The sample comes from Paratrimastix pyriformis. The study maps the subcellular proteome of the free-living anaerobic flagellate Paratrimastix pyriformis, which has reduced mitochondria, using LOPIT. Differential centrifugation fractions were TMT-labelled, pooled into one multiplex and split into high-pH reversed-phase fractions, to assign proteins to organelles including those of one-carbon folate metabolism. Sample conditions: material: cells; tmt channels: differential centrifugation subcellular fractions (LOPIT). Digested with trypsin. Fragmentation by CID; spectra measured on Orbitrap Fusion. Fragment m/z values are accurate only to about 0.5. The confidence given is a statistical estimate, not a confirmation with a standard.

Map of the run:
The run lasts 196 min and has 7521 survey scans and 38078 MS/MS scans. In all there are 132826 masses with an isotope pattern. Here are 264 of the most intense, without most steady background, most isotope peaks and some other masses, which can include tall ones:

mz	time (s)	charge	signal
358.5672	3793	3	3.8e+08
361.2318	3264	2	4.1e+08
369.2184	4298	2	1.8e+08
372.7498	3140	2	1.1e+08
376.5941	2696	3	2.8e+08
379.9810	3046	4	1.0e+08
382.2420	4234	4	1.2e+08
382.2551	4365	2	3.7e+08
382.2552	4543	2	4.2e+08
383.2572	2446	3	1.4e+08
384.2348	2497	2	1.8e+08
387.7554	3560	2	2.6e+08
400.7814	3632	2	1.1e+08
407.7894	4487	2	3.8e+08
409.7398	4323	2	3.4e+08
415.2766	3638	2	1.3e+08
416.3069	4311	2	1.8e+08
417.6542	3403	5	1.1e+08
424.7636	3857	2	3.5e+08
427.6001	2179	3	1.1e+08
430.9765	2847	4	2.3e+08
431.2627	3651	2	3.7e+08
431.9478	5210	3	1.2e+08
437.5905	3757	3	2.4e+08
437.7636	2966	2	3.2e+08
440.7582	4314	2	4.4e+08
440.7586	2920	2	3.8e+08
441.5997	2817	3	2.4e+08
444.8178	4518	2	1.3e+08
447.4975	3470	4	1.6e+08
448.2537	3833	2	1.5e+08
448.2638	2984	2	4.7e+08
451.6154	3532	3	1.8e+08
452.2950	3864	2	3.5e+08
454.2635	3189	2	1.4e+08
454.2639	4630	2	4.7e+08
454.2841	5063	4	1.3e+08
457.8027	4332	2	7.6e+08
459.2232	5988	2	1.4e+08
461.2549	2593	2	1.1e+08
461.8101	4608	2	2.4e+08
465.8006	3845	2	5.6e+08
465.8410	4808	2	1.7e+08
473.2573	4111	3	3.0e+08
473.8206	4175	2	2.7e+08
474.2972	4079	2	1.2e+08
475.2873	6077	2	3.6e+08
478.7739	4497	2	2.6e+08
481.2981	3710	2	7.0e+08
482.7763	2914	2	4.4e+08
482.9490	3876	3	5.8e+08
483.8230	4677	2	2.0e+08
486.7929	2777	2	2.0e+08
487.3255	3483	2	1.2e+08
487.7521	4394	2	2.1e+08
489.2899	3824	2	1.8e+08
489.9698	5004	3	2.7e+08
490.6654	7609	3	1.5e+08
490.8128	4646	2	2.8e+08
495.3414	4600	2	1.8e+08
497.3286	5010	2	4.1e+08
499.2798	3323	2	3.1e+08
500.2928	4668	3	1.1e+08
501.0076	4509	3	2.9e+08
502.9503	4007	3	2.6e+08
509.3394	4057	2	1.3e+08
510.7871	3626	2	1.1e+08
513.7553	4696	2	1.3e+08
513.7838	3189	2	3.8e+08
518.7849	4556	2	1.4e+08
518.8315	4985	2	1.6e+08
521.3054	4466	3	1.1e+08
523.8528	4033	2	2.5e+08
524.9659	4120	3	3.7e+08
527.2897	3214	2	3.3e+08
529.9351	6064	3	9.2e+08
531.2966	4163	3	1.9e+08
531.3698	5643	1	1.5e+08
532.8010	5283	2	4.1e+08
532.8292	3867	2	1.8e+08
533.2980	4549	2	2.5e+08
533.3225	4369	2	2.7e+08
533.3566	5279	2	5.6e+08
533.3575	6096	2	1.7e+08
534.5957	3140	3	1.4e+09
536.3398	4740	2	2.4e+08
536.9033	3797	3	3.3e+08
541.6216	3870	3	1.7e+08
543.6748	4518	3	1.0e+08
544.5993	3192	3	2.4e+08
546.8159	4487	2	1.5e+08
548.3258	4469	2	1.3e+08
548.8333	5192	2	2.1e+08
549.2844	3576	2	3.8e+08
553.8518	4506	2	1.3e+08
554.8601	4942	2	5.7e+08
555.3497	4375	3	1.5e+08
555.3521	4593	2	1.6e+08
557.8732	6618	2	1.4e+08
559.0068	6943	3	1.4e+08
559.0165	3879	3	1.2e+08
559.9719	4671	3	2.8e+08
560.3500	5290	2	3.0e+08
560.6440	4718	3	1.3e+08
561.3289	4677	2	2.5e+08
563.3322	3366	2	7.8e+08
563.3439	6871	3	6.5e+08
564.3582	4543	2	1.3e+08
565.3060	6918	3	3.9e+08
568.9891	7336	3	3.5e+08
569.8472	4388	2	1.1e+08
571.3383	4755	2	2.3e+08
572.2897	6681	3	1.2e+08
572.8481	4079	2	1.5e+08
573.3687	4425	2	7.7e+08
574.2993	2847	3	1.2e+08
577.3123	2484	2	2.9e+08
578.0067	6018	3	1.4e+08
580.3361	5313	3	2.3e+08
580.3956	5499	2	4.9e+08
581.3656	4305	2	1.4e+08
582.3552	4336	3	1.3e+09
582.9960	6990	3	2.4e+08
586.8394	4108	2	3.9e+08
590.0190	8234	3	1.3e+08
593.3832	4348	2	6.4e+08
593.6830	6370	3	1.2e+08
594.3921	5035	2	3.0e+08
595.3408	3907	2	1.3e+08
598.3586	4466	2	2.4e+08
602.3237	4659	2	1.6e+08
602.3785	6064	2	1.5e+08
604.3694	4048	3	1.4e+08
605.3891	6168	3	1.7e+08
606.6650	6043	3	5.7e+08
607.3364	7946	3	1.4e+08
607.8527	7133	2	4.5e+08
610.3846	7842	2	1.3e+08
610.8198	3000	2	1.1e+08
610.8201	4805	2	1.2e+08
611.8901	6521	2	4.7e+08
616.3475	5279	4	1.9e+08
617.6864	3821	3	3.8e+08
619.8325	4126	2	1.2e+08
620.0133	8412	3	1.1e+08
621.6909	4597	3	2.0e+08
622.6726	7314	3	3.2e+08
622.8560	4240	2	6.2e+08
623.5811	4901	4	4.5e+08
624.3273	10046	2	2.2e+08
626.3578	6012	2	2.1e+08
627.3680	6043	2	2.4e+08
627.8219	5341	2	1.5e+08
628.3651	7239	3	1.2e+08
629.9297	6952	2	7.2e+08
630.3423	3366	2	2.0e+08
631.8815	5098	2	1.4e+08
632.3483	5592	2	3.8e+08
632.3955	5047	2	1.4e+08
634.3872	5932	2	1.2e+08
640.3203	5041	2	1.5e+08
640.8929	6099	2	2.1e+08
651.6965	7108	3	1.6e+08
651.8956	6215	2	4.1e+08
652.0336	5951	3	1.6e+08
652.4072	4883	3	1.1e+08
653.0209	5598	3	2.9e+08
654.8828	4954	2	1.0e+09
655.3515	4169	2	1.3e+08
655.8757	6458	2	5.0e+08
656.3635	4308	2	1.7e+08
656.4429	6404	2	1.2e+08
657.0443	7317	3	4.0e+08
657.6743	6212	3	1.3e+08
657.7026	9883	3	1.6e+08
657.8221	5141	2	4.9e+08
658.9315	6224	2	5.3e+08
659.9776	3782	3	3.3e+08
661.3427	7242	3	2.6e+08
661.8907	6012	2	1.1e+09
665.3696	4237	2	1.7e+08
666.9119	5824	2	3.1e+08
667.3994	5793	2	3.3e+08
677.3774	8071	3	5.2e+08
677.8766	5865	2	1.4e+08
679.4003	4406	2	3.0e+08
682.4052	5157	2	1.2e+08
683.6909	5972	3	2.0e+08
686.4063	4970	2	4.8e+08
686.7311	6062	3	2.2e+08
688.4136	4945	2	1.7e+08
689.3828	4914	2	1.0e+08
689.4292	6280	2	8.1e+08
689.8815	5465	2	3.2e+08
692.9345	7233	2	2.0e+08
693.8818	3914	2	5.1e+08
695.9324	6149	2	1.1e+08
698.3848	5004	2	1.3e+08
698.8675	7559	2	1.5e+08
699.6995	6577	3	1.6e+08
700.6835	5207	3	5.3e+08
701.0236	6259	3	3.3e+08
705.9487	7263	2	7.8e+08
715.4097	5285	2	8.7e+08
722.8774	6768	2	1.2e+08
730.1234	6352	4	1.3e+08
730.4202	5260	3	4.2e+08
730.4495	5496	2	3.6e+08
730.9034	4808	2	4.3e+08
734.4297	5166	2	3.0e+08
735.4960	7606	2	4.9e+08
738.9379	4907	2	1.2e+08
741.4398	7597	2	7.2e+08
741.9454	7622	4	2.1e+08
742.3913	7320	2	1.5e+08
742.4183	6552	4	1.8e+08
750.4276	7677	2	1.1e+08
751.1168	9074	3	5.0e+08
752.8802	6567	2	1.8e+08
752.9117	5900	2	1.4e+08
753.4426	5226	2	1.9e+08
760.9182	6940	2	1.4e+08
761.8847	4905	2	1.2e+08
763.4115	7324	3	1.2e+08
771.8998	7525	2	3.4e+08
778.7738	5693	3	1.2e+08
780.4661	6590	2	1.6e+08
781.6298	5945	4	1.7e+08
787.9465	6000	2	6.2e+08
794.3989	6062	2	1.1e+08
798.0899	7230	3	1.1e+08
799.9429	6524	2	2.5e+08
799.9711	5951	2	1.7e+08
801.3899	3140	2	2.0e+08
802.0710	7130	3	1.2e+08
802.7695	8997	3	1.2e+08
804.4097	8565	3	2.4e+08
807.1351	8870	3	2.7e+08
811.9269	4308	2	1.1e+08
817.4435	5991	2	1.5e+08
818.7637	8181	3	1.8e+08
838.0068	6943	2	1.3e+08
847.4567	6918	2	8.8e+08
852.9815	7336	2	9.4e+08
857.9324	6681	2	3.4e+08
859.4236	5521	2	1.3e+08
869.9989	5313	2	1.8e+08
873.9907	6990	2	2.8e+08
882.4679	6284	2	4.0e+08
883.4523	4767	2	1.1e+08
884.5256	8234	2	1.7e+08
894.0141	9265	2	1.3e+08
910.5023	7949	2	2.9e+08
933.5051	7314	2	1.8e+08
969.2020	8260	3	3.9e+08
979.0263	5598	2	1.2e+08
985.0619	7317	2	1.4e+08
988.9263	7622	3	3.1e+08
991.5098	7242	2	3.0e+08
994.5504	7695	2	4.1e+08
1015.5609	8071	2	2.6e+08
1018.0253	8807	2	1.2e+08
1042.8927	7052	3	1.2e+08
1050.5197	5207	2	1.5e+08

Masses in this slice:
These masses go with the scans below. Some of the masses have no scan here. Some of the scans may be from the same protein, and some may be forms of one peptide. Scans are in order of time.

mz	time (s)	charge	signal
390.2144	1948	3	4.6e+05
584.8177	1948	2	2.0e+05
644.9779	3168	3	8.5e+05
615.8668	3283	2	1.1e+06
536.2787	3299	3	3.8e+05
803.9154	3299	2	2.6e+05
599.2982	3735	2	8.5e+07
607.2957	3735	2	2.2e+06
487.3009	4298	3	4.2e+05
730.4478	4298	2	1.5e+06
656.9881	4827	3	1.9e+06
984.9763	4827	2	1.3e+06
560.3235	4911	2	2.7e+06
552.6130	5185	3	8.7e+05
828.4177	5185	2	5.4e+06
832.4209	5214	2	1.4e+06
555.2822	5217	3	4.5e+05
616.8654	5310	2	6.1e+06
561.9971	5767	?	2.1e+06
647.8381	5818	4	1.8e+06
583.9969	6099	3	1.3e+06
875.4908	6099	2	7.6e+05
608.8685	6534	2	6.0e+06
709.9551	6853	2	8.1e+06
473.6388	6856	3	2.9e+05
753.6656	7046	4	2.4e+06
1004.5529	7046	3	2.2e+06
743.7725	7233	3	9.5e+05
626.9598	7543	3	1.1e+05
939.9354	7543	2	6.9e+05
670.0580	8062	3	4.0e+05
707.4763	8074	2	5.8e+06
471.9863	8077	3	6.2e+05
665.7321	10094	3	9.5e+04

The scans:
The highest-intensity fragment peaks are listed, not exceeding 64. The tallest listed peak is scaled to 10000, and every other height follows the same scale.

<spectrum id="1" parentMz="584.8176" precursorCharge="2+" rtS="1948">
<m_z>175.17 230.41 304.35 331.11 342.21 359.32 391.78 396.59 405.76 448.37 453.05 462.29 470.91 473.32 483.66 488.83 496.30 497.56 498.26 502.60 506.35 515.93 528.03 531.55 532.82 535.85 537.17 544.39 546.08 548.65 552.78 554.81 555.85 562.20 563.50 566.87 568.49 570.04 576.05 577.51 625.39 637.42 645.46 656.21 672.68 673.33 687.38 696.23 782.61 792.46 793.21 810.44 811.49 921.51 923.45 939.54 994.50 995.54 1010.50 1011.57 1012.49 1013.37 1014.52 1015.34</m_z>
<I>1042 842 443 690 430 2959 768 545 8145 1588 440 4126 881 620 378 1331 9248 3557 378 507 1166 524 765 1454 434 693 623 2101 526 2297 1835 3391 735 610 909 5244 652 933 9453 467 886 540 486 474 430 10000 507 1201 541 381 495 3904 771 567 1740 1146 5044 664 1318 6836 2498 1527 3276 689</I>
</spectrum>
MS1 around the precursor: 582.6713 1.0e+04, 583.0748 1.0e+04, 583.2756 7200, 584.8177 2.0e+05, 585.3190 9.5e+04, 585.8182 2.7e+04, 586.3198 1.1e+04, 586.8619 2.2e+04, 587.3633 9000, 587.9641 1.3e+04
Hits:
1. (tmt)-ENAEHLAR (prob. 99%)
Annotation: 175.17 (y1), 496.30 (y4), 625.39 (y5), 810.44 (y7), 473.32 (b2), 544.39 (b3), 673.33 (b4), 923.45 (b6), 462.29 (b6++), 994.50 (b7), 342.21 (y3-NH3), 359.32 (y3 or b1), 405.76 (y7++ or b5++), 576.05 (precursor-H2O++), 811.49 (y7 iso1), 995.54 (b7 iso1)

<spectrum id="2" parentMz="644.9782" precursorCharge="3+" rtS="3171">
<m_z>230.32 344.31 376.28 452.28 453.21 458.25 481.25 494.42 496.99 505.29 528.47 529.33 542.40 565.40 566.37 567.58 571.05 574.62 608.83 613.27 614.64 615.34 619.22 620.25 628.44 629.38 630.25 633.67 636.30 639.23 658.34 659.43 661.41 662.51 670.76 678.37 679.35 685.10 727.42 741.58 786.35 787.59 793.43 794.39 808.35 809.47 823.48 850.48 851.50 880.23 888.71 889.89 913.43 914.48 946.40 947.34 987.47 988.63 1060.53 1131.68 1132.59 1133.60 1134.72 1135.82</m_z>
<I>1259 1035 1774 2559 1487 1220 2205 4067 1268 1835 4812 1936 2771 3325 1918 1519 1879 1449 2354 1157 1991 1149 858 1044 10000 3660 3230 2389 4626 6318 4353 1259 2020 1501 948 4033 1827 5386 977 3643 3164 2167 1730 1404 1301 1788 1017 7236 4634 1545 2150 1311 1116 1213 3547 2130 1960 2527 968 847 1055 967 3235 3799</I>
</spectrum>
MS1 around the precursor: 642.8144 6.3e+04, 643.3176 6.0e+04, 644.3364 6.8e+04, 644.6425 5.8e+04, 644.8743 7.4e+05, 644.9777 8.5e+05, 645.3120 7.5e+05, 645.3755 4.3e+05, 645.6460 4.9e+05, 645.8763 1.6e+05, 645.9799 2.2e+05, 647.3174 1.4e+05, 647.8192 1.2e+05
Hits:
1. (tmt)-NNAEQC(cam)HGDLLYNR (prob. 99%)
Annotation: 452.28 (y3), 565.40 (y4), 678.37 (y5), 793.43 (y6), 850.48 (y7), 987.47 (y8), 494.42 (y8++), 344.31 (b1), 458.25 (b2), 658.34 (b4), 786.35 (b5), 946.40 (b6), 542.40 (b7++), 571.05 (b8++), 628.44 (b9++), 685.10 (b10++), 741.58 (b11++), 880.23 (b13++), 661.41 (y5-NH3), 619.22 (b9-H2O++), 639.23 (precursor-H2O+++), 659.43 (b4 iso1), 679.35 (y5 iso1), 851.50 (y7 iso1), 947.34 (b6 iso1)

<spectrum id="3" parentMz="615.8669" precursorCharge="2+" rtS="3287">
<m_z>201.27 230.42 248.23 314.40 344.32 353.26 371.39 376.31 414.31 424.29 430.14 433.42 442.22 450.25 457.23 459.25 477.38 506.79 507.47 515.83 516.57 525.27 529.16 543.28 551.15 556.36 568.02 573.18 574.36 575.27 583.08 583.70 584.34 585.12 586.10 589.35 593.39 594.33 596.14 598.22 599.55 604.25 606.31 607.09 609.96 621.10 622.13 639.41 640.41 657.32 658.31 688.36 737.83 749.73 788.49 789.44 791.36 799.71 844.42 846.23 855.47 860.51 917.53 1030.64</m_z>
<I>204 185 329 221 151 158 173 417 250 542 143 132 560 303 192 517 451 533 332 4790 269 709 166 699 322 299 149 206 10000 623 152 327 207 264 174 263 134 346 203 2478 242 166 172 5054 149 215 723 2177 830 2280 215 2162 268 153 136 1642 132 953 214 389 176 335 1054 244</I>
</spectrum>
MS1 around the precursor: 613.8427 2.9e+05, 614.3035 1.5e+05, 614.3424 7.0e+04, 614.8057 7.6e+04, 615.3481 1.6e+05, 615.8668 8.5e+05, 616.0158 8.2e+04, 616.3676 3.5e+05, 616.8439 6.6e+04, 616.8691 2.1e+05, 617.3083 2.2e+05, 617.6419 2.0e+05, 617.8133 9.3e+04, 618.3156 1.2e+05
Hits:
1. TVIGATNPTK(tmt) (prob. 99%)
Annotation: 376.31 (y1), 477.38 (y2), 574.36 (y3), 688.36 (y4), 789.44 (y5), 860.51 (y6), 917.53 (y7), 1030.64 (y8), 515.83 (y8++), 442.22 (b5), 543.28 (b6), 657.32 (b7), 855.47 (b9), 424.29 (b5-H2O), 525.27 (b6-H2O), 639.41 (b7-H2O), 414.31 (a5), 607.09 (precursor-H2O++), 575.27 (y3 iso1), 640.41 (b7-H2O iso1), 658.31 (b7 iso1)

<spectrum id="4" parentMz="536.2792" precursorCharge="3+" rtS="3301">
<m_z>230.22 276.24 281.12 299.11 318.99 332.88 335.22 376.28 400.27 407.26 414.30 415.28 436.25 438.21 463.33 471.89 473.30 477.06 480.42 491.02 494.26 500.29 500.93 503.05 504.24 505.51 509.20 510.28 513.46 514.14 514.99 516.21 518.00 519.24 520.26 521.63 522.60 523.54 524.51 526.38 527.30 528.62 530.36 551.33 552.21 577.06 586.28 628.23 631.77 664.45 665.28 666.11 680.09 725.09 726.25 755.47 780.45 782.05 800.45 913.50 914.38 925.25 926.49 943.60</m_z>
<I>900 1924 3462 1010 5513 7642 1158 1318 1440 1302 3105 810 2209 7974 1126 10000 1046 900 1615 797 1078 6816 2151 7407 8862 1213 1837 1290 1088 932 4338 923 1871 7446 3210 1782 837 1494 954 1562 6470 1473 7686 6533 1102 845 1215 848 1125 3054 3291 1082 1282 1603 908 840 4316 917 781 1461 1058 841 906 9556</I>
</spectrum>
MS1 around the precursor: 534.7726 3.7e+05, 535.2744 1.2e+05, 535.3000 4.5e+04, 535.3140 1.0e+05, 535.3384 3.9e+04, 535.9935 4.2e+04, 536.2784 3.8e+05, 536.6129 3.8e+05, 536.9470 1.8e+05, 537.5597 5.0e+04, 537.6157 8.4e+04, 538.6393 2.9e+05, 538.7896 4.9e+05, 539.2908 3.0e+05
Hits:
1. (tmt)-AHIIYDQTTC(cam)R (prob. 99%)
Annotation: 335.22 (y2), 436.25 (y3), 665.28 (y5), 780.45 (y6), 438.21 (b2), 551.33 (b3), 276.24 (b3++), 664.45 (b4), 414.30 (b5++), 471.89 (b6++), 586.28 (b8++), 332.88 (b4++ or y5++), 530.36 (precursor-H2O+++), 552.21 (b3 iso1), 666.11 (y5 iso1)

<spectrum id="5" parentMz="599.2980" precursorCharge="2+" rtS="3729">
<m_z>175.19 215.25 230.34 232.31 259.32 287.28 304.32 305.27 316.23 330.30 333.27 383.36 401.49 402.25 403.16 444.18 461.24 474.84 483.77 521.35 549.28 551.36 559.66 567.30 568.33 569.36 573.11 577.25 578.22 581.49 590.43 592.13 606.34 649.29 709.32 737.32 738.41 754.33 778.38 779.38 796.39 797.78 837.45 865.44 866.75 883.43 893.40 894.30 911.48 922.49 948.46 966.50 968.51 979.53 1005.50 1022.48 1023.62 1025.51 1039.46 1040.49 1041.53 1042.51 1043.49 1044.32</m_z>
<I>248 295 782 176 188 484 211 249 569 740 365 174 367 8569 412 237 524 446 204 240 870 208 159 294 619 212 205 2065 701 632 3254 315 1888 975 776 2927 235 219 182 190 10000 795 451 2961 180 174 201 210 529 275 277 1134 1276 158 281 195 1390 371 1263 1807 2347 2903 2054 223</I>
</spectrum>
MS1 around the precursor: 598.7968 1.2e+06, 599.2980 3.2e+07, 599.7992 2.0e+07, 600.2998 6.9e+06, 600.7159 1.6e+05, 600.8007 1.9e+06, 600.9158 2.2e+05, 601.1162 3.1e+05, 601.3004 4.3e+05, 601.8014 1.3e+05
Hits:
1. (tmt)-GDFGMQTGR (prob. 99%)
Annotation: 175.19 (y1), 333.27 (y3), 461.24 (y4), 649.29 (y6), 796.39 (y7), 911.48 (y8), 287.28 (b1), 402.25 (b2), 549.28 (b3), 606.34 (b4), 737.32 (b5), 865.44 (b6), 966.50 (b7), 1023.62 (b8), 444.18 (y4-NH3), 778.38 (y7-H2O), 779.38 (y7-NH3), 893.40 (y8-H2O), 894.30 (y8-NH3), 948.46 (b7-H2O), 1005.50 (b8-H2O), 521.35 (a3), 837.45 (a6), 590.43 (precursor-H2O++), 403.16 (b2 iso1), 738.41 (b5 iso1)

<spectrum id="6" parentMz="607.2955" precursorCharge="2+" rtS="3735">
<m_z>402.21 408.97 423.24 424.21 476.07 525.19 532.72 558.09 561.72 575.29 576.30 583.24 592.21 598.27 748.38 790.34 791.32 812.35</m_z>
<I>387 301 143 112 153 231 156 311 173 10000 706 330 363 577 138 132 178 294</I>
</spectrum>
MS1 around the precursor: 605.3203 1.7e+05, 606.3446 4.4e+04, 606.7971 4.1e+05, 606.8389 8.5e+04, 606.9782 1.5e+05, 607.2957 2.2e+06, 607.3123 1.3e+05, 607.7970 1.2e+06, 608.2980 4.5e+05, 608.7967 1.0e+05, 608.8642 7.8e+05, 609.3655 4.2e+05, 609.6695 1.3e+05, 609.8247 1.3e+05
Hits:
1. (tmt)-GDFGM(ox)QTGR (prob. 60%)
2. something unlisted (prob. 40%)
Annotation: 812.35 (y7), 402.21 (b2), 598.27 (precursor-H2O++)

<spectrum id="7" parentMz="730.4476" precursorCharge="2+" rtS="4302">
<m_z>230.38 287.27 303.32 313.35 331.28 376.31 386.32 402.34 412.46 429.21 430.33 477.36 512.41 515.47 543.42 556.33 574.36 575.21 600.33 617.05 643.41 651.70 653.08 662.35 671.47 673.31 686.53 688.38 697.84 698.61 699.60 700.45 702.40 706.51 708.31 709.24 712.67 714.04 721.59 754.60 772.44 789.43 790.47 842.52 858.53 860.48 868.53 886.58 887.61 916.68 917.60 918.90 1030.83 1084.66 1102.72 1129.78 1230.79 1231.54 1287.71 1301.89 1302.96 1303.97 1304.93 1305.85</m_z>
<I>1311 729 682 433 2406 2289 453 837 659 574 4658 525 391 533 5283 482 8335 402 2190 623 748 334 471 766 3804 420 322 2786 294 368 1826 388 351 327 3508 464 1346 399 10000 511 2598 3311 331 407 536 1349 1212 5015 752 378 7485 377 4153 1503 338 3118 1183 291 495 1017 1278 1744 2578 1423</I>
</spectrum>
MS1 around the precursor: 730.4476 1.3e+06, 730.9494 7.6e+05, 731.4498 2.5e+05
Relative to scan 3, this peptide measures about 229.16 Da heavier. Shared peaks include scan 3's y1, y2, y3, y4, y5, y6, y7 and y8. Moved by the same mass: scan 3's b5 to 671.47, b7 to 886.58, b9 to 1084.66.
Hits:
1. (tmt)-TVIGATNPTK(tmt) (prob. 99%)
Annotation: 376.31 (y1), 477.36 (y2), 574.36 (y3), 688.38 (y4), 789.43 (y5), 860.48 (y6), 917.60 (y7), 1030.83 (y8), 1129.78 (y9), 331.28 (b1), 430.33 (b2), 543.42 (b3), 600.33 (b4), 671.47 (b5), 886.58 (b7), 1084.66 (b9), 386.32 (y5-H2O++), 842.52 (y6-H2O), 412.46 (b2-H2O), 754.60 (b6-H2O), 868.53 (b7-H2O), 303.32 (a1), 402.34 (a2), 515.47 (a3), 858.53 (a7), 772.44 (b6 or y5-NH3), 721.59 (precursor-H2O++), 575.21 (y3 iso1), 790.47 (y5 iso1), 887.61 (b7 iso1)

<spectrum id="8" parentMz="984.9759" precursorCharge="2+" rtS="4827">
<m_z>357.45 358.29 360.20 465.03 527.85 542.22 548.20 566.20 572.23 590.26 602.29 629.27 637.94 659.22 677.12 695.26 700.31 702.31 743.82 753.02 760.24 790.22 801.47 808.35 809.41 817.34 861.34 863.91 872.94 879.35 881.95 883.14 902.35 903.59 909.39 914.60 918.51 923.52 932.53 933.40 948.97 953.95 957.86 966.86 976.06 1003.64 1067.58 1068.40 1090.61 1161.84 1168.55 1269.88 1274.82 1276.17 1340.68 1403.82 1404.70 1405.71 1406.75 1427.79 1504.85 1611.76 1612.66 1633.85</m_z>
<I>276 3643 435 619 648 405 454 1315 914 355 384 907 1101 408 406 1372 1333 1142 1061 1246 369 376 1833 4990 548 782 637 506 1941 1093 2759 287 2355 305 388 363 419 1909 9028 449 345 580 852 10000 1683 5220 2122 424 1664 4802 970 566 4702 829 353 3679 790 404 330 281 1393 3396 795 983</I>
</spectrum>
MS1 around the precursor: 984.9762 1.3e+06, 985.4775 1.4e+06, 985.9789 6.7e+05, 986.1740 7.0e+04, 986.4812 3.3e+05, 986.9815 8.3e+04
Hits:
1. (tmt)-QPSSATTTSALETEETS (prob. 99%)
Annotation: 465.03 (y4), 566.20 (y5), 695.26 (y6), 808.35 (y7), 879.35 (y8), 966.86 (y9), 1067.58 (y10), 1168.55 (y11), 1340.68 (y13), 1427.79 (y14), 1611.76 (y16), 358.29 (b1), 542.22 (b3), 629.27 (b4), 700.31 (b5), 801.47 (b6), 902.35 (b7), 1003.64 (b8), 1090.61 (b9), 1161.84 (b10), 1274.82 (b11), 1403.82 (b12), 1504.85 (b13), 1633.85 (b14), 548.20 (y5-H2O), 861.34 (y8-H2O), 976.06 (precursor-H2O++), 809.41 (y7 iso1), 1068.40 (y10 iso1), 1404.70 (b12 iso1), 1612.66 (y16 iso1)

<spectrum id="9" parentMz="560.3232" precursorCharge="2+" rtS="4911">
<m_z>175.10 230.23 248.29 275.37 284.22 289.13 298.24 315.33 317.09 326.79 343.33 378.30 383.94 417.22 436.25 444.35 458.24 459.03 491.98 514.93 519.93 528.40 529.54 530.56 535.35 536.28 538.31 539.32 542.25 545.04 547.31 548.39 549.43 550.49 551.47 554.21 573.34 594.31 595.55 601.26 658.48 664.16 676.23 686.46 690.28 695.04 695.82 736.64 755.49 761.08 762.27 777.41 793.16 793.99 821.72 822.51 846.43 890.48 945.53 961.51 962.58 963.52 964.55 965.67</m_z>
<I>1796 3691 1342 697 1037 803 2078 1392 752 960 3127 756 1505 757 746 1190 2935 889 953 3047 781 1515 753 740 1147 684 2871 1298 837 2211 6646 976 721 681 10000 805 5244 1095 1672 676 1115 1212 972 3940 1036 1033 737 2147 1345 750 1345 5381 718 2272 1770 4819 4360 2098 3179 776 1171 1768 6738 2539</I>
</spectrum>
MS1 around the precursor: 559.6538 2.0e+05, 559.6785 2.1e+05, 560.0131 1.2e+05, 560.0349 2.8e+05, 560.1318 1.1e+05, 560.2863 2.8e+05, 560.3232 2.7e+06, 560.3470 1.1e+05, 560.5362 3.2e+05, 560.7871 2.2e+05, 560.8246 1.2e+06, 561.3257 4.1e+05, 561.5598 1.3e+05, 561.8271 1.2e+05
Hits:
1. (tmt)-LTEIC(cam)VR (prob. 90%)
Annotation: 175.10 (y1), 547.31 (y4), 676.23 (y5), 777.41 (y6), 343.33 (b1), 444.35 (b2), 573.34 (b3), 686.46 (b4), 846.43 (b5), 945.53 (b6), 417.22 (y3-NH3), 315.33 (a1), 551.47 (precursor-H2O++), 548.39 (y4 iso1)

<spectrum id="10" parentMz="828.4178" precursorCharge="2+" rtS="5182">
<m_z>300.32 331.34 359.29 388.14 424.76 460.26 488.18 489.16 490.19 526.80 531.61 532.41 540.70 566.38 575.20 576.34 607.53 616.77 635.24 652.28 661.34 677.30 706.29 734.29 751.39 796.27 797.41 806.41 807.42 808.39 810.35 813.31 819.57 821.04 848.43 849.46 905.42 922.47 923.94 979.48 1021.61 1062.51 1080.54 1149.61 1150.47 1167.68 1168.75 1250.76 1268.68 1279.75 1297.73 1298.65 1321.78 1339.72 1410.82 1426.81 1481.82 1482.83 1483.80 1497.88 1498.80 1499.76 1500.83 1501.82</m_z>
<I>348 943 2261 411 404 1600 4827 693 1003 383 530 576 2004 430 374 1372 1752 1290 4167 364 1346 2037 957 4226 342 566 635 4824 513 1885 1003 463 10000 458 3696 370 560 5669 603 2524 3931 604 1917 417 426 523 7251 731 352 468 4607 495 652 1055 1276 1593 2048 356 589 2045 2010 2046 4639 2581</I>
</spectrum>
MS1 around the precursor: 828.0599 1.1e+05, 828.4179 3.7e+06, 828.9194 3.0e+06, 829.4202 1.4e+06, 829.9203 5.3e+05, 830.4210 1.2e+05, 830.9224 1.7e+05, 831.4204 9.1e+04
Hits:
1. (tmt)-EEFVNMTSTAAAR (prob. 99%)
Annotation: 388.14 (y4), 576.34 (y6), 677.30 (y7), 808.39 (y8), 922.47 (y9), 1021.61 (y10), 1168.75 (y11), 1297.73 (y12), 359.29 (b1), 488.18 (b2), 635.24 (b3), 734.29 (b4), 848.43 (b5), 979.48 (b6), 1080.54 (b7), 1167.68 (b8), 1268.68 (b9), 1339.72 (b10), 1410.82 (b11), 1481.82 (b12), 300.32 (y3-NH3), 905.42 (y9-NH3), 1279.75 (y12-H2O), 1062.51 (b7-H2O), 1149.61 (b8-H2O), 1250.76 (b9-H2O), 1321.78 (b10-H2O), 331.34 (a1), 460.26 (a2), 607.53 (a3), 706.29 (a4), 819.57 (precursor-H2O++), 849.46 (b5 iso1), 1298.65 (y12 iso1), 1482.83 (b12 iso1)

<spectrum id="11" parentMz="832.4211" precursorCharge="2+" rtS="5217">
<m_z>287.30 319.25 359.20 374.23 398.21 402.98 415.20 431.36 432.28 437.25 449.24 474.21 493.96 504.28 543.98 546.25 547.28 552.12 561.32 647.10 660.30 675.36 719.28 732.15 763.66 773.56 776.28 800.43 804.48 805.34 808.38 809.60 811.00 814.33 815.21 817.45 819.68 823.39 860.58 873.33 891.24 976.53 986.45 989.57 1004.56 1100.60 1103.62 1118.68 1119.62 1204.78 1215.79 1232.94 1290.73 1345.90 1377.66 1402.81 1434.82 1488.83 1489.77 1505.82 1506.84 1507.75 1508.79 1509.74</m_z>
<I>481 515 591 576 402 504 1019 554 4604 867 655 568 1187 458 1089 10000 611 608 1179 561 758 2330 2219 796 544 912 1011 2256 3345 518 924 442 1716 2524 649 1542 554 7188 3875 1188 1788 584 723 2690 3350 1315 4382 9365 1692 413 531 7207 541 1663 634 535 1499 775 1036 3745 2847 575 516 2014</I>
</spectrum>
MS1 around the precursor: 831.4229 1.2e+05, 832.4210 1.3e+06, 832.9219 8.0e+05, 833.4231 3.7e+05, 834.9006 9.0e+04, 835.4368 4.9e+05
Hits:
1. (tmt)-GSGDEESLVELGSR (prob. 99%)
Annotation: 319.25 (y3), 432.28 (y4), 561.32 (y5), 660.30 (y6), 773.56 (y7), 860.58 (y8), 989.57 (y9), 1118.68 (y10), 1290.73 (y12), 1377.66 (y13), 287.30 (b1), 374.23 (b2), 431.36 (b3), 546.25 (b4), 675.36 (b5), 804.48 (b6), 1004.56 (b8), 1103.62 (b9), 1402.81 (b12), 1489.77 (b13), 1100.60 (y10-H2O), 1215.79 (y11-H2O), 986.45 (b8-H2O), 976.53 (a8), 823.39 (precursor-H2O++), 547.28 (b4 iso1), 805.34 (b6 iso1), 1119.62 (y10 iso1)

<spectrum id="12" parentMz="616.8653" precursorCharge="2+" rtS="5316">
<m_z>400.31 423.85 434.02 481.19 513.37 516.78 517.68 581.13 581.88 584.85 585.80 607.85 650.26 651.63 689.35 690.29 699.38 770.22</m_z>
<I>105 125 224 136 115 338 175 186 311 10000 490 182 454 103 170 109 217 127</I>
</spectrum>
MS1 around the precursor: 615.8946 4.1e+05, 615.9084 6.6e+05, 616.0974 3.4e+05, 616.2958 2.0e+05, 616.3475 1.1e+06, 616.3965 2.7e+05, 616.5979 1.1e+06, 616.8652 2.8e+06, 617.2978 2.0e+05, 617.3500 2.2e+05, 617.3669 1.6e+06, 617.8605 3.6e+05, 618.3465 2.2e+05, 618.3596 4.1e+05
Hits:
1. (tmt)-GLIGEM(ox)IVR (prob. 90%)
Annotation: 699.38 (b5)

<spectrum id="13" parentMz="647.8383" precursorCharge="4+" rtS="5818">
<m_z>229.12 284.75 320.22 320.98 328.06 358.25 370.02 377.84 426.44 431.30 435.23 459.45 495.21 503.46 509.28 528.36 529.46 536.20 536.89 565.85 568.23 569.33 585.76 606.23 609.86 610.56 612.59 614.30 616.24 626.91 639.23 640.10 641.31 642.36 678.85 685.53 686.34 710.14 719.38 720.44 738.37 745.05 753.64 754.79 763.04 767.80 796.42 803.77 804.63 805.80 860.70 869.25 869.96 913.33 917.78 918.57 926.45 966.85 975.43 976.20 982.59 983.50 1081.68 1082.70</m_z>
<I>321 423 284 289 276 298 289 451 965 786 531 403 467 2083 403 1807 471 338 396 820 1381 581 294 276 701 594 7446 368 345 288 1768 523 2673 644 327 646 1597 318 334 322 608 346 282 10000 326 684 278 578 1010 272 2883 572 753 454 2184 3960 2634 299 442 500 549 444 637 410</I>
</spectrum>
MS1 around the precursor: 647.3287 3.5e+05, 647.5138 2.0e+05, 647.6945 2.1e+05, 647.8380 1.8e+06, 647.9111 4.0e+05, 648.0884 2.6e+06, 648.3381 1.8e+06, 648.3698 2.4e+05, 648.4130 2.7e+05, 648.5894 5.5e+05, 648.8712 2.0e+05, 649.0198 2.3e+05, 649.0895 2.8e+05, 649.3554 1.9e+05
Hits:
1. (tmt)-QLGILPMVHAEDGEMVAHQQR (prob. 99%)
Annotation: 431.30 (y3), 568.23 (y4), 639.23 (y5), 738.37 (y6), 585.76 (y10++), 754.79 (y13++), 503.46 (y13+++), 612.59 (y16+++), 358.25 (b1), 528.36 (b3), 982.59 (b7), 1081.68 (b8), 710.14 (b11++), 860.70 (b14++), 926.45 (b15++), 426.44 (b6++ or y7-H2O++), 641.31 (b4 or y11-H2O++), 917.78 (y16++ or b15-NH3++), 529.46 (b3 iso1), 569.33 (y4 iso1), 640.10 (y5 iso1), 1082.70 (b8 iso1)

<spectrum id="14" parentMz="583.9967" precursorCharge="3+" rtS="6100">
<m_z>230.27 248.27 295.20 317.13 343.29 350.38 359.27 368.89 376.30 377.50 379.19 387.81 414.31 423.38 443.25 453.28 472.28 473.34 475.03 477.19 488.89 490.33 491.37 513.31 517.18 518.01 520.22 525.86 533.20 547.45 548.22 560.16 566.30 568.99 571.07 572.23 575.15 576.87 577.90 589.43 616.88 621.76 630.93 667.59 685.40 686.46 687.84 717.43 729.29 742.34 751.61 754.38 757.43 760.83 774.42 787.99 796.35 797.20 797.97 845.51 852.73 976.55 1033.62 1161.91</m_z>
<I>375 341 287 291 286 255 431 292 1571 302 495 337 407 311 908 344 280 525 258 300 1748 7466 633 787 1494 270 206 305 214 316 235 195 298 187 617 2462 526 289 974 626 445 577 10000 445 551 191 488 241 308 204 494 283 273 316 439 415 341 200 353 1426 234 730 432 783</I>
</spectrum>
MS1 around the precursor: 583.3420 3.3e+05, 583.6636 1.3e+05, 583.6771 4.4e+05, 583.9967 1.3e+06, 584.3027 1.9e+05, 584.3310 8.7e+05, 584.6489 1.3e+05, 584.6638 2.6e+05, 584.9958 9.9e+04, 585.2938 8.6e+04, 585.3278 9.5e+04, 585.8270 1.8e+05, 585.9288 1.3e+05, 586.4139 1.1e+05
Hits:
1. (tmt)-LGLATC(cam)MGQVNK(tmt) (prob. 99%)
Annotation: 376.30 (y1), 490.33 (y2), 589.43 (y3), 717.43 (y4), 774.42 (y5), 387.81 (y5++), 453.28 (y6++), 343.29 (b1), 513.31 (b3), 685.40 (b5), 845.51 (b6), 423.38 (b6++), 976.55 (b7), 488.89 (b7++), 1033.62 (b8), 517.18 (b8++), 630.93 (b10++), 687.84 (b11++), 473.34 (y2-NH3), 757.43 (y5-NH3), 572.23 (b9-H2O++), 577.90 (precursor-H2O+++), 491.37 (y2 iso1), 686.46 (b5 iso1)

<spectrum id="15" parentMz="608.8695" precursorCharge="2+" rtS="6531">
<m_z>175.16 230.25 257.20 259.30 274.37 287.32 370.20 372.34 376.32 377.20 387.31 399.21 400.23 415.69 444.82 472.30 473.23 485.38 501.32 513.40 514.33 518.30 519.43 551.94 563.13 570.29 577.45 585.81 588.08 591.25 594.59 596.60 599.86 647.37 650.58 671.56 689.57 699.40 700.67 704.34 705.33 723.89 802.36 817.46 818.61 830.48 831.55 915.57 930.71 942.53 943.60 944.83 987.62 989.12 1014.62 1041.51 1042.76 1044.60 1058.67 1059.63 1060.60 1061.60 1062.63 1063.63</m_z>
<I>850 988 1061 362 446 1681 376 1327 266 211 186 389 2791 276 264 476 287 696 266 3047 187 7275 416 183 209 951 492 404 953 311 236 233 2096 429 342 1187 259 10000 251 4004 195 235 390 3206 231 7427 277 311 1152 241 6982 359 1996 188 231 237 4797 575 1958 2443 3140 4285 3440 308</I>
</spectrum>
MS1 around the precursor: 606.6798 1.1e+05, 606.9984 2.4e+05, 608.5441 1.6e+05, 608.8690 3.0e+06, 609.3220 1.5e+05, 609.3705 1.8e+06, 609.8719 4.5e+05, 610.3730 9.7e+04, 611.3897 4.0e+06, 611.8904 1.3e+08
Hits:
1. (tmt)-GLIGEMIVR (prob. 99%)
Annotation: 175.16 (y1), 387.31 (y3), 518.30 (y4), 647.37 (y5), 704.34 (y6), 817.46 (y7), 930.71 (y8), 287.32 (b1), 400.23 (b2), 513.40 (b3), 570.29 (b4), 699.40 (b5), 830.48 (b6), 943.60 (b7), 1042.76 (b8), 257.20 (y2-NH3), 370.20 (y3-NH3), 501.32 (y4-NH3), 259.30 (a1), 372.34 (a2), 485.38 (a3), 915.57 (a7), 1014.62 (a8), 599.86 (precursor-H2O++), 514.33 (b3 iso1), 519.43 (y4 iso1), 705.33 (y6 iso1), 818.61 (y7 iso1), 831.55 (b6 iso1)

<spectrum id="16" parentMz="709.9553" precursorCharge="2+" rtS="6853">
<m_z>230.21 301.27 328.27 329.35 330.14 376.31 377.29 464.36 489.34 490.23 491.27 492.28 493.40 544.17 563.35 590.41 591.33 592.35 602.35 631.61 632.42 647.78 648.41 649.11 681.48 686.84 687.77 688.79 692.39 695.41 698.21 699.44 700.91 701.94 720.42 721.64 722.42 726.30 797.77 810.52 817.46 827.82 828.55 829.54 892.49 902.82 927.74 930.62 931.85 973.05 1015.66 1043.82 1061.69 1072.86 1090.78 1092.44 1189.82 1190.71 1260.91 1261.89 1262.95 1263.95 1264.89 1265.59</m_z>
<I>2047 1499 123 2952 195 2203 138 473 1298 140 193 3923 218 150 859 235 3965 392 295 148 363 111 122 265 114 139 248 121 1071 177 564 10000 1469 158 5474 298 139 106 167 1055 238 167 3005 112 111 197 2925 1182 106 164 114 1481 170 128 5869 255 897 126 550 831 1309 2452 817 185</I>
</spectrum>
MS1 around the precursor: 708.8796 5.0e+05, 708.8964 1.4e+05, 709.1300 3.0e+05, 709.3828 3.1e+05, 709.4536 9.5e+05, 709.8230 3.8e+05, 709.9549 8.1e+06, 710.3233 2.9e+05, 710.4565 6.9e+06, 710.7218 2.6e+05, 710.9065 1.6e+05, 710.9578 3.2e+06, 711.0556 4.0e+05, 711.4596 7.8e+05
Hits:
1. (tmt)-VYVEPLLK(tmt) (prob. 99%)
Annotation: 376.31 (y1), 489.34 (y2), 602.35 (y3), 699.44 (y4), 828.55 (y5), 927.74 (y6), 1090.78 (y7), 329.35 (b1), 492.28 (b2), 591.33 (b3), 720.42 (b4), 817.46 (b5), 930.62 (b6), 1043.82 (b7), 810.52 (y5-H2O), 301.27 (a1), 563.35 (a3), 692.39 (a4), 700.91 (precursor-H2O++), 377.29 (y1 iso1), 490.23 (y2 iso1), 493.40 (b2 iso1), 592.35 (b3 iso1), 829.54 (y5 iso1)

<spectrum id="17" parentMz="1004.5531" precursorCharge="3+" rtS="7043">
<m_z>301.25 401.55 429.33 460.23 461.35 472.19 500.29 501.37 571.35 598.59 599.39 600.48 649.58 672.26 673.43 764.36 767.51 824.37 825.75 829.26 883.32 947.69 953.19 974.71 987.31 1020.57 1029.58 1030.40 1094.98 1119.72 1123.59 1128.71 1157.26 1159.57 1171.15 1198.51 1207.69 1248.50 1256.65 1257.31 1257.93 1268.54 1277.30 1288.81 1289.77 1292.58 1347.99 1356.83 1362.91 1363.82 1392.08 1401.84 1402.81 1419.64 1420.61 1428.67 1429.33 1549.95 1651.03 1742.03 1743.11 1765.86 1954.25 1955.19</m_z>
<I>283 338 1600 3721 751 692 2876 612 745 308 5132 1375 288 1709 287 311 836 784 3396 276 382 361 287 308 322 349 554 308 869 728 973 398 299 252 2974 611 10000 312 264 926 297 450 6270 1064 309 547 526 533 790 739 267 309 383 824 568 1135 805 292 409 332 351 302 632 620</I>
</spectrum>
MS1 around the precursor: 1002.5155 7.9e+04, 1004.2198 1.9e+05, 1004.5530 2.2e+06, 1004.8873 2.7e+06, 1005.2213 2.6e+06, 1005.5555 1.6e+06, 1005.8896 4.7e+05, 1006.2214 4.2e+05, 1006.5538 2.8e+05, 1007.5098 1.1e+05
Hits:
1. (tmt)-AQAVPAGPVVQDTFLC(cam)VK(tmt)PDGVER (prob. 99%)
Annotation: 460.23 (y4), 672.26 (y6), 1029.58 (y7), 1128.71 (y8), 1288.81 (y9), 1401.84 (y10), 825.75 (y12++), 1094.98 (y17++), 1123.59 (y18++), 1256.65 (y21++), 301.25 (b1), 429.33 (b2), 500.29 (b3), 599.39 (b4), 767.51 (b6), 824.37 (b7), 1020.57 (b9), 1119.72 (b10), 1362.91 (b12), 1171.15 (b18++), 1419.64 (b23++), 461.35 (y4 iso1), 501.37 (b3 iso1), 600.48 (b4 iso1), 673.43 (y6 iso1), 1030.40 (y7 iso1), 1289.77 (y9 iso1), 1363.82 (b12 iso1)

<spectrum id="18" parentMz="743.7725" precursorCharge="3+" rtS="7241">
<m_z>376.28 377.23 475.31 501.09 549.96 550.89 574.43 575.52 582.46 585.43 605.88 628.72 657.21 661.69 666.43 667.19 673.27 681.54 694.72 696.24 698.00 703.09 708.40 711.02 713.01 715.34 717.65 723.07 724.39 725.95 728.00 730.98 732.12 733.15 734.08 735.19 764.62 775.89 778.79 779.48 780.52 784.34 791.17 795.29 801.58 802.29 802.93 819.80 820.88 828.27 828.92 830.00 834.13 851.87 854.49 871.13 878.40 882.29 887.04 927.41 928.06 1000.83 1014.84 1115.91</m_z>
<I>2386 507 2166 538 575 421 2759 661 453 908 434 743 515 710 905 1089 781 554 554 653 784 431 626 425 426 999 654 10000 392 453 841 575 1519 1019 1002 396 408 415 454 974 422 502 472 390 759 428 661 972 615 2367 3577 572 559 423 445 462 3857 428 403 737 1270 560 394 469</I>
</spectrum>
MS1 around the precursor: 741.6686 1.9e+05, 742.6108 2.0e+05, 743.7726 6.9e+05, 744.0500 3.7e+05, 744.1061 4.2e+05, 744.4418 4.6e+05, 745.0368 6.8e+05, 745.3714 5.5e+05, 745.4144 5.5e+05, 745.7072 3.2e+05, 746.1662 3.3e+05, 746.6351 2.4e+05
Hits:
1. (tmt)-LTFAAPAVDGQQQVVVK(tmt) (prob. 99%)
Annotation: 376.28 (y1), 475.31 (y2), 574.43 (y3), 801.58 (y5), 828.92 (b14++), 878.40 (b15++), 715.34 (b12++ or b5-H2O), 819.80 (y14++ or b14-H2O++), 377.23 (y1 iso1), 575.52 (y3 iso1)

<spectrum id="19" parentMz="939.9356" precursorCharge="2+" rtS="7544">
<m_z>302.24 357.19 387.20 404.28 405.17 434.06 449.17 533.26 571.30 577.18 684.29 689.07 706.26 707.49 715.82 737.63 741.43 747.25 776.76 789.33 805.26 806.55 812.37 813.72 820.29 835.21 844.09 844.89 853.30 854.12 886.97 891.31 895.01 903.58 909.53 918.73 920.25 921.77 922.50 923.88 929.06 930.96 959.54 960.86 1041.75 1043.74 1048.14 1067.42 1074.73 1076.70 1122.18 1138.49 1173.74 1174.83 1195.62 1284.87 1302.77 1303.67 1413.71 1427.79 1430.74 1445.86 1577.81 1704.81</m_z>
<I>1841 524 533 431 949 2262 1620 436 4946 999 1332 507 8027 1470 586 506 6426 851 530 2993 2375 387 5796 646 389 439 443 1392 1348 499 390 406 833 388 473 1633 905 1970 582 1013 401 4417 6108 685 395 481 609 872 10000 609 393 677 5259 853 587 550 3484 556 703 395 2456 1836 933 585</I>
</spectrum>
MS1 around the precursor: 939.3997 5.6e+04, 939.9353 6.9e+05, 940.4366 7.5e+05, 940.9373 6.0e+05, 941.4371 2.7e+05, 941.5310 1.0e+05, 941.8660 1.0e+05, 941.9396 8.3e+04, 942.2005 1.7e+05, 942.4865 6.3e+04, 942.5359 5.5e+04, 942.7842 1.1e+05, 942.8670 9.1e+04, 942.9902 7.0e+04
Hits:
1. (ac)-MQFQEVDFAGLHC(cam)VR (prob. 99%)
Annotation: 434.06 (y3), 571.30 (y4), 684.29 (y5), 741.43 (y6), 812.37 (y7), 959.54 (y8), 1074.73 (y9), 1173.74 (y10), 1302.77 (y11), 1430.74 (y12), 715.82 (y12++), 1577.81 (y13), 789.33 (y13++), 302.24 (b2), 449.17 (b3), 577.18 (b4), 706.26 (b5), 805.26 (b6), 920.25 (b7), 1067.42 (b8), 1138.49 (b9), 1195.62 (b10), 1445.86 (b12), 1704.81 (b14), 1413.71 (y12-NH3), 903.58 (b7-NH3), 1427.79 (b12-H2O), 853.30 (y14++ or b14++), 930.96 (precursor-H2O++), 1174.83 (y10 iso1), 1303.67 (y11 iso1)

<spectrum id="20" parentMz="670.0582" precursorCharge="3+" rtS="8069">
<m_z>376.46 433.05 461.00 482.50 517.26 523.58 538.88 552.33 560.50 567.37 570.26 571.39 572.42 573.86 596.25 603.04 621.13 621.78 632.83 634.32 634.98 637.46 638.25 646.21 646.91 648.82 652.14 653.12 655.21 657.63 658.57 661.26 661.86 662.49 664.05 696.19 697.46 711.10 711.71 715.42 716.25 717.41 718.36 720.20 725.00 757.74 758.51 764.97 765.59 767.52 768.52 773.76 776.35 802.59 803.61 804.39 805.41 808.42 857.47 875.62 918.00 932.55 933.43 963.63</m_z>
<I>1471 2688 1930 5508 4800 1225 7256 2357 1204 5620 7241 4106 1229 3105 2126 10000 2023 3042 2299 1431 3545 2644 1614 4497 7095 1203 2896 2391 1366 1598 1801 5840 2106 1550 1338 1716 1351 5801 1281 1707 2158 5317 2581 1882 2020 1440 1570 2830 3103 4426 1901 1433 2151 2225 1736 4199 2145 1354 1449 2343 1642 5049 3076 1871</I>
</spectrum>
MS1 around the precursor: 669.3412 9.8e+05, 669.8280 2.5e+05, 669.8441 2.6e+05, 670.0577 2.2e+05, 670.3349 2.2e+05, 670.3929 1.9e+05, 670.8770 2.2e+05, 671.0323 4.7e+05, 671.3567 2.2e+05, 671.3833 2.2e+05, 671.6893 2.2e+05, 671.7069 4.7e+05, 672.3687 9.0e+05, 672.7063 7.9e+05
Hits:
1. (tmt)-QPAGLAPVLGASFPLGGAR (prob. 99%)
Annotation: 570.26 (y6), 717.41 (y7), 804.39 (y8), 875.62 (y9), 932.55 (y10), 523.58 (y11++), 621.78 (y13++), 767.52 (b6), 963.63 (b8), 538.88 (b9++), 567.37 (b10++), 603.04 (b11++), 646.21 (b12++), 720.20 (b13++), 552.33 (y6-H2O), 711.10 (b13-H2O++), 718.36 (y7 iso1), 805.41 (y8 iso1), 933.43 (y10 iso1)

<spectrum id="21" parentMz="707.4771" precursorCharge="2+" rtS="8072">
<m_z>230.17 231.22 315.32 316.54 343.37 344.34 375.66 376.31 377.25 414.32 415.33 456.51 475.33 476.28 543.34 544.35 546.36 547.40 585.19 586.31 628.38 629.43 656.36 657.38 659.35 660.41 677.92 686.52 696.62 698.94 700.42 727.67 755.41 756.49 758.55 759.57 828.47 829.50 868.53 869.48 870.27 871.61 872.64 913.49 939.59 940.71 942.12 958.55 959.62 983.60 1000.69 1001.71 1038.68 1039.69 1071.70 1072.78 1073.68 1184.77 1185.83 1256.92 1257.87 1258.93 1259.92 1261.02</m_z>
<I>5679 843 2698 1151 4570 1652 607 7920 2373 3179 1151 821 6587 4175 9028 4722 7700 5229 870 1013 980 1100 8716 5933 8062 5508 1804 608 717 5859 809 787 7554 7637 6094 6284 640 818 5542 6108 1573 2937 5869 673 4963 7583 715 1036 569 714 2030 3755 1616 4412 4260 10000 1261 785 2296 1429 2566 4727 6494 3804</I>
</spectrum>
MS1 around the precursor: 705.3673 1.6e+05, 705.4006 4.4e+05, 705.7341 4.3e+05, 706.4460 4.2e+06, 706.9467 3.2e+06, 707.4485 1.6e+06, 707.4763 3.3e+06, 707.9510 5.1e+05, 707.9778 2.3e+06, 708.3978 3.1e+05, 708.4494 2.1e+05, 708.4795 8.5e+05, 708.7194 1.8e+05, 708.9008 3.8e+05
Hits:
1. (tmt)-IAEIVLAVK(tmt) (prob. 99%)
Annotation: 376.31 (y1), 475.33 (y2), 546.36 (y3), 659.35 (y4), 758.55 (y5), 871.61 (y6), 1000.69 (y7), 1071.70 (y8), 343.37 (b1), 414.32 (b2), 543.34 (b3), 656.36 (b4), 755.41 (b5), 868.53 (b6), 939.59 (b7), 1038.68 (b8), 983.60 (y7-NH3), 315.32 (a1), 628.38 (a4), 377.25 (y1 iso1), 415.33 (b2 iso1)

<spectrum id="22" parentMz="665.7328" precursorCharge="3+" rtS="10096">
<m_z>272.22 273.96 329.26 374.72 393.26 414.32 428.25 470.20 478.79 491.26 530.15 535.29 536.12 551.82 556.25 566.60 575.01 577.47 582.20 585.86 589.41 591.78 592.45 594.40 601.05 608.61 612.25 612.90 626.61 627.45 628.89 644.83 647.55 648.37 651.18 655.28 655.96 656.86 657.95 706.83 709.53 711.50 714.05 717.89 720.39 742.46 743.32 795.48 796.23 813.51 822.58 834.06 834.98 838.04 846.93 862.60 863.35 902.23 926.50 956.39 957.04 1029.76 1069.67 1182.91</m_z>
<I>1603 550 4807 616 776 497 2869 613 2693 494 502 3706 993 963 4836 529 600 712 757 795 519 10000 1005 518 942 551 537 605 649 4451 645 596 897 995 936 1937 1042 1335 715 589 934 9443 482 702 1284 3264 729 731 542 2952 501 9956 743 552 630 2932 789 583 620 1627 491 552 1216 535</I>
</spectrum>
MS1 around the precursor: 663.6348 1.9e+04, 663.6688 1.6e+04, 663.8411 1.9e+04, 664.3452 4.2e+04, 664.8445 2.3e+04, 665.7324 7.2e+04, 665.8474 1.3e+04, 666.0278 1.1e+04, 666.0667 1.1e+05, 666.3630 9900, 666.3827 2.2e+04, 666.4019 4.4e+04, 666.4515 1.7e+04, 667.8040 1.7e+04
Hits:
1. (tmt)-LSNGIIELIASVQVGPR (prob. 99%)
Annotation: 272.22 (y2), 329.26 (y3), 428.25 (y4), 556.25 (y5), 655.28 (y6), 742.46 (y7), 813.51 (y8), 926.50 (y9), 956.39 (b7), 478.79 (b7++), 1069.67 (b8), 535.29 (b8++), 1182.91 (b9), 591.78 (b9++), 627.45 (b10++), 720.39 (b12++), 834.06 (b14++), 862.60 (b15++), 795.48 (y8-H2O), 711.50 (b12-H2O++), 743.32 (y7 iso1)

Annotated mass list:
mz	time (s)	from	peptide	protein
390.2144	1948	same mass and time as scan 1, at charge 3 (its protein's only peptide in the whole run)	(tmt)-ENAEHLAR	Uncharacterized protein (A0ABQ8UH85) (rests on one peptide)
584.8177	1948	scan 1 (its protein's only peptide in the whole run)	(tmt)-ENAEHLAR	Uncharacterized protein (A0ABQ8UH85) (rests on one peptide)
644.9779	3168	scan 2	(tmt)-NNAEQC(cam)HGDLLYNR	Serine/threonine-protein kinase CTR1 (A0ABQ8UKI7)
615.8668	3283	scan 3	TVIGATNPTK(tmt)	Nucleoside diphosphate kinase (A0ABQ8UFF2)
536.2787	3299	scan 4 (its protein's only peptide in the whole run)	(tmt)-AHIIYDQTTC(cam)R	TmcB/TmcC TPR repeats domain-containing protein (A0ABQ8UMK9) (rests on one peptide)
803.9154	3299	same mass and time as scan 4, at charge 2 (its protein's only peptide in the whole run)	(tmt)-AHIIYDQTTC(cam)R	TmcB/TmcC TPR repeats domain-containing protein (A0ABQ8UMK9) (rests on one peptide)
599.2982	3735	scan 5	(tmt)-GDFGMQTGR	Nucleoside diphosphate kinase (A0ABQ8UFF2)
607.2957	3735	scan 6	(tmt)-GDFGM(ox)QTGR (uncertain)	Nucleoside diphosphate kinase (A0ABQ8UFF2), if the peptide is right
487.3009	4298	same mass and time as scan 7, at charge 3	(tmt)-TVIGATNPTK(tmt)	Nucleoside diphosphate kinase (A0ABQ8UFF2)
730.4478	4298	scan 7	(tmt)-TVIGATNPTK(tmt)	Nucleoside diphosphate kinase (A0ABQ8UFF2)
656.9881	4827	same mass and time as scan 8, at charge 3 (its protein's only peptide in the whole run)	(tmt)-QPSSATTTSALETEETS	Bud site selection protein 20 (A0ABQ8UG92) (rests on one peptide)
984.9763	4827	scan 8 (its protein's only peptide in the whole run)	(tmt)-QPSSATTTSALETEETS	Bud site selection protein 20 (A0ABQ8UG92) (rests on one peptide)
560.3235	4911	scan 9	(tmt)-LTEIC(cam)VR	Phthiocerol synthesis polyketide synthase type I PpsE (A0ABQ8ULC0)
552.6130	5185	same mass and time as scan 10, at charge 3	(tmt)-EEFVNMTSTAAAR	dihydropyrimidinase (A0ABQ8UQ69)
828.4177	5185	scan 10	(tmt)-EEFVNMTSTAAAR	dihydropyrimidinase (A0ABQ8UQ69)
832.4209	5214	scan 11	(tmt)-GSGDEESLVELGSR	Serine/threonine-protein kinase CTR1 (A0ABQ8UKI7)
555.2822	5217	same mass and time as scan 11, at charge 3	(tmt)-GSGDEESLVELGSR	Serine/threonine-protein kinase CTR1 (A0ABQ8UKI7)
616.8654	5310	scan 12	(tmt)-GLIGEM(ox)IVR	Nucleoside diphosphate kinase (A0ABQ8UFF2)
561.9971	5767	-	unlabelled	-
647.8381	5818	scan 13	(tmt)-QLGILPMVHAEDGEMVAHQQR	dihydropyrimidinase (A0ABQ8UQ69)
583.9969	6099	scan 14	(tmt)-LGLATC(cam)MGQVNK(tmt)	Serine/threonine-protein kinase CTR1 (A0ABQ8UKI7)
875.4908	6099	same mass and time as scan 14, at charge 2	(tmt)-LGLATC(cam)MGQVNK(tmt)	Serine/threonine-protein kinase CTR1 (A0ABQ8UKI7)
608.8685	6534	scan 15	(tmt)-GLIGEMIVR	Nucleoside diphosphate kinase (A0ABQ8UFF2)
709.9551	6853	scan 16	(tmt)-VYVEPLLK(tmt)	Serine/threonine-protein kinase CTR1 (A0ABQ8UKI7)
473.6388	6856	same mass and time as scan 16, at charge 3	(tmt)-VYVEPLLK(tmt)	Serine/threonine-protein kinase CTR1 (A0ABQ8UKI7)
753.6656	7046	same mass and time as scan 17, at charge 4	(tmt)-AQAVPAGPVVQDTFLC(cam)VK(tmt)PDGVER	Nucleoside diphosphate kinase (A0ABQ8UFF2)
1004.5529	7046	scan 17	(tmt)-AQAVPAGPVVQDTFLC(cam)VK(tmt)PDGVER	Nucleoside diphosphate kinase (A0ABQ8UFF2)
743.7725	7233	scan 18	(tmt)-LTFAAPAVDGQQQVVVK(tmt)	Phthiocerol synthesis polyketide synthase type I PpsE (A0ABQ8ULC0)
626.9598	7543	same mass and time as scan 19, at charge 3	(ac)-MQFQEVDFAGLHC(cam)VR	DUF4380 domain-containing protein (A0ABQ8UMW6)
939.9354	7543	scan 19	(ac)-MQFQEVDFAGLHC(cam)VR	DUF4380 domain-containing protein (A0ABQ8UMW6)
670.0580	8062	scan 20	(tmt)-QPAGLAPVLGASFPLGGAR	Phthiocerol synthesis polyketide synthase type I PpsE (A0ABQ8ULC0)
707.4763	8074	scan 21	(tmt)-IAEIVLAVK(tmt)	Serine/threonine-protein kinase CTR1 (A0ABQ8UKI7)
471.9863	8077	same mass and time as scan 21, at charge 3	(tmt)-IAEIVLAVK(tmt)	Serine/threonine-protein kinase CTR1 (A0ABQ8UKI7)
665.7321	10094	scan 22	(tmt)-LSNGIIELIASVQVGPR	DUF4380 domain-containing protein (A0ABQ8UMW6)

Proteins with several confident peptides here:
- Scans 2, 11, 14, 16 and 21: 5 peptides of Serine/threonine-protein kinase CTR1 (PAPYR_4122, A0ABQ8UKI7). These scans cover residues 1210-1223, 1383-1396, 2554-2565, 2587-2595 and 2826-2833 of its 2880 residues.
- Scans 3, 5, 7, 12, 15 and 17: 4 peptides of Nucleoside diphosphate kinase (PAPYR_7437, A0ABQ8UFF2). These scans cover residues 7-39, 101-110 and 118-126 of its 166 residues. Scan 6 may belong here too.
- Scans 9, 18 and 20: 3 peptides of Phthiocerol synthesis polyketide synthase type I PpsE (PAPYR_3712, A0ABQ8ULC0). These scans cover residues 115-121, 784-800 and 2384-2402 of its 2519 residues.
- Scans 10 and 13: 2 peptides of dihydropyrimidinase (PAPYR_3271, A0ABQ8UQ69). These scans cover residues 229-249 and 416-428 of its 539 residues.
- Scans 19 and 22: 2 peptides of DUF4380 domain-containing protein (PAPYR_3142, A0ABQ8UMW6). These scans cover residues 1-32 of its 361 residues.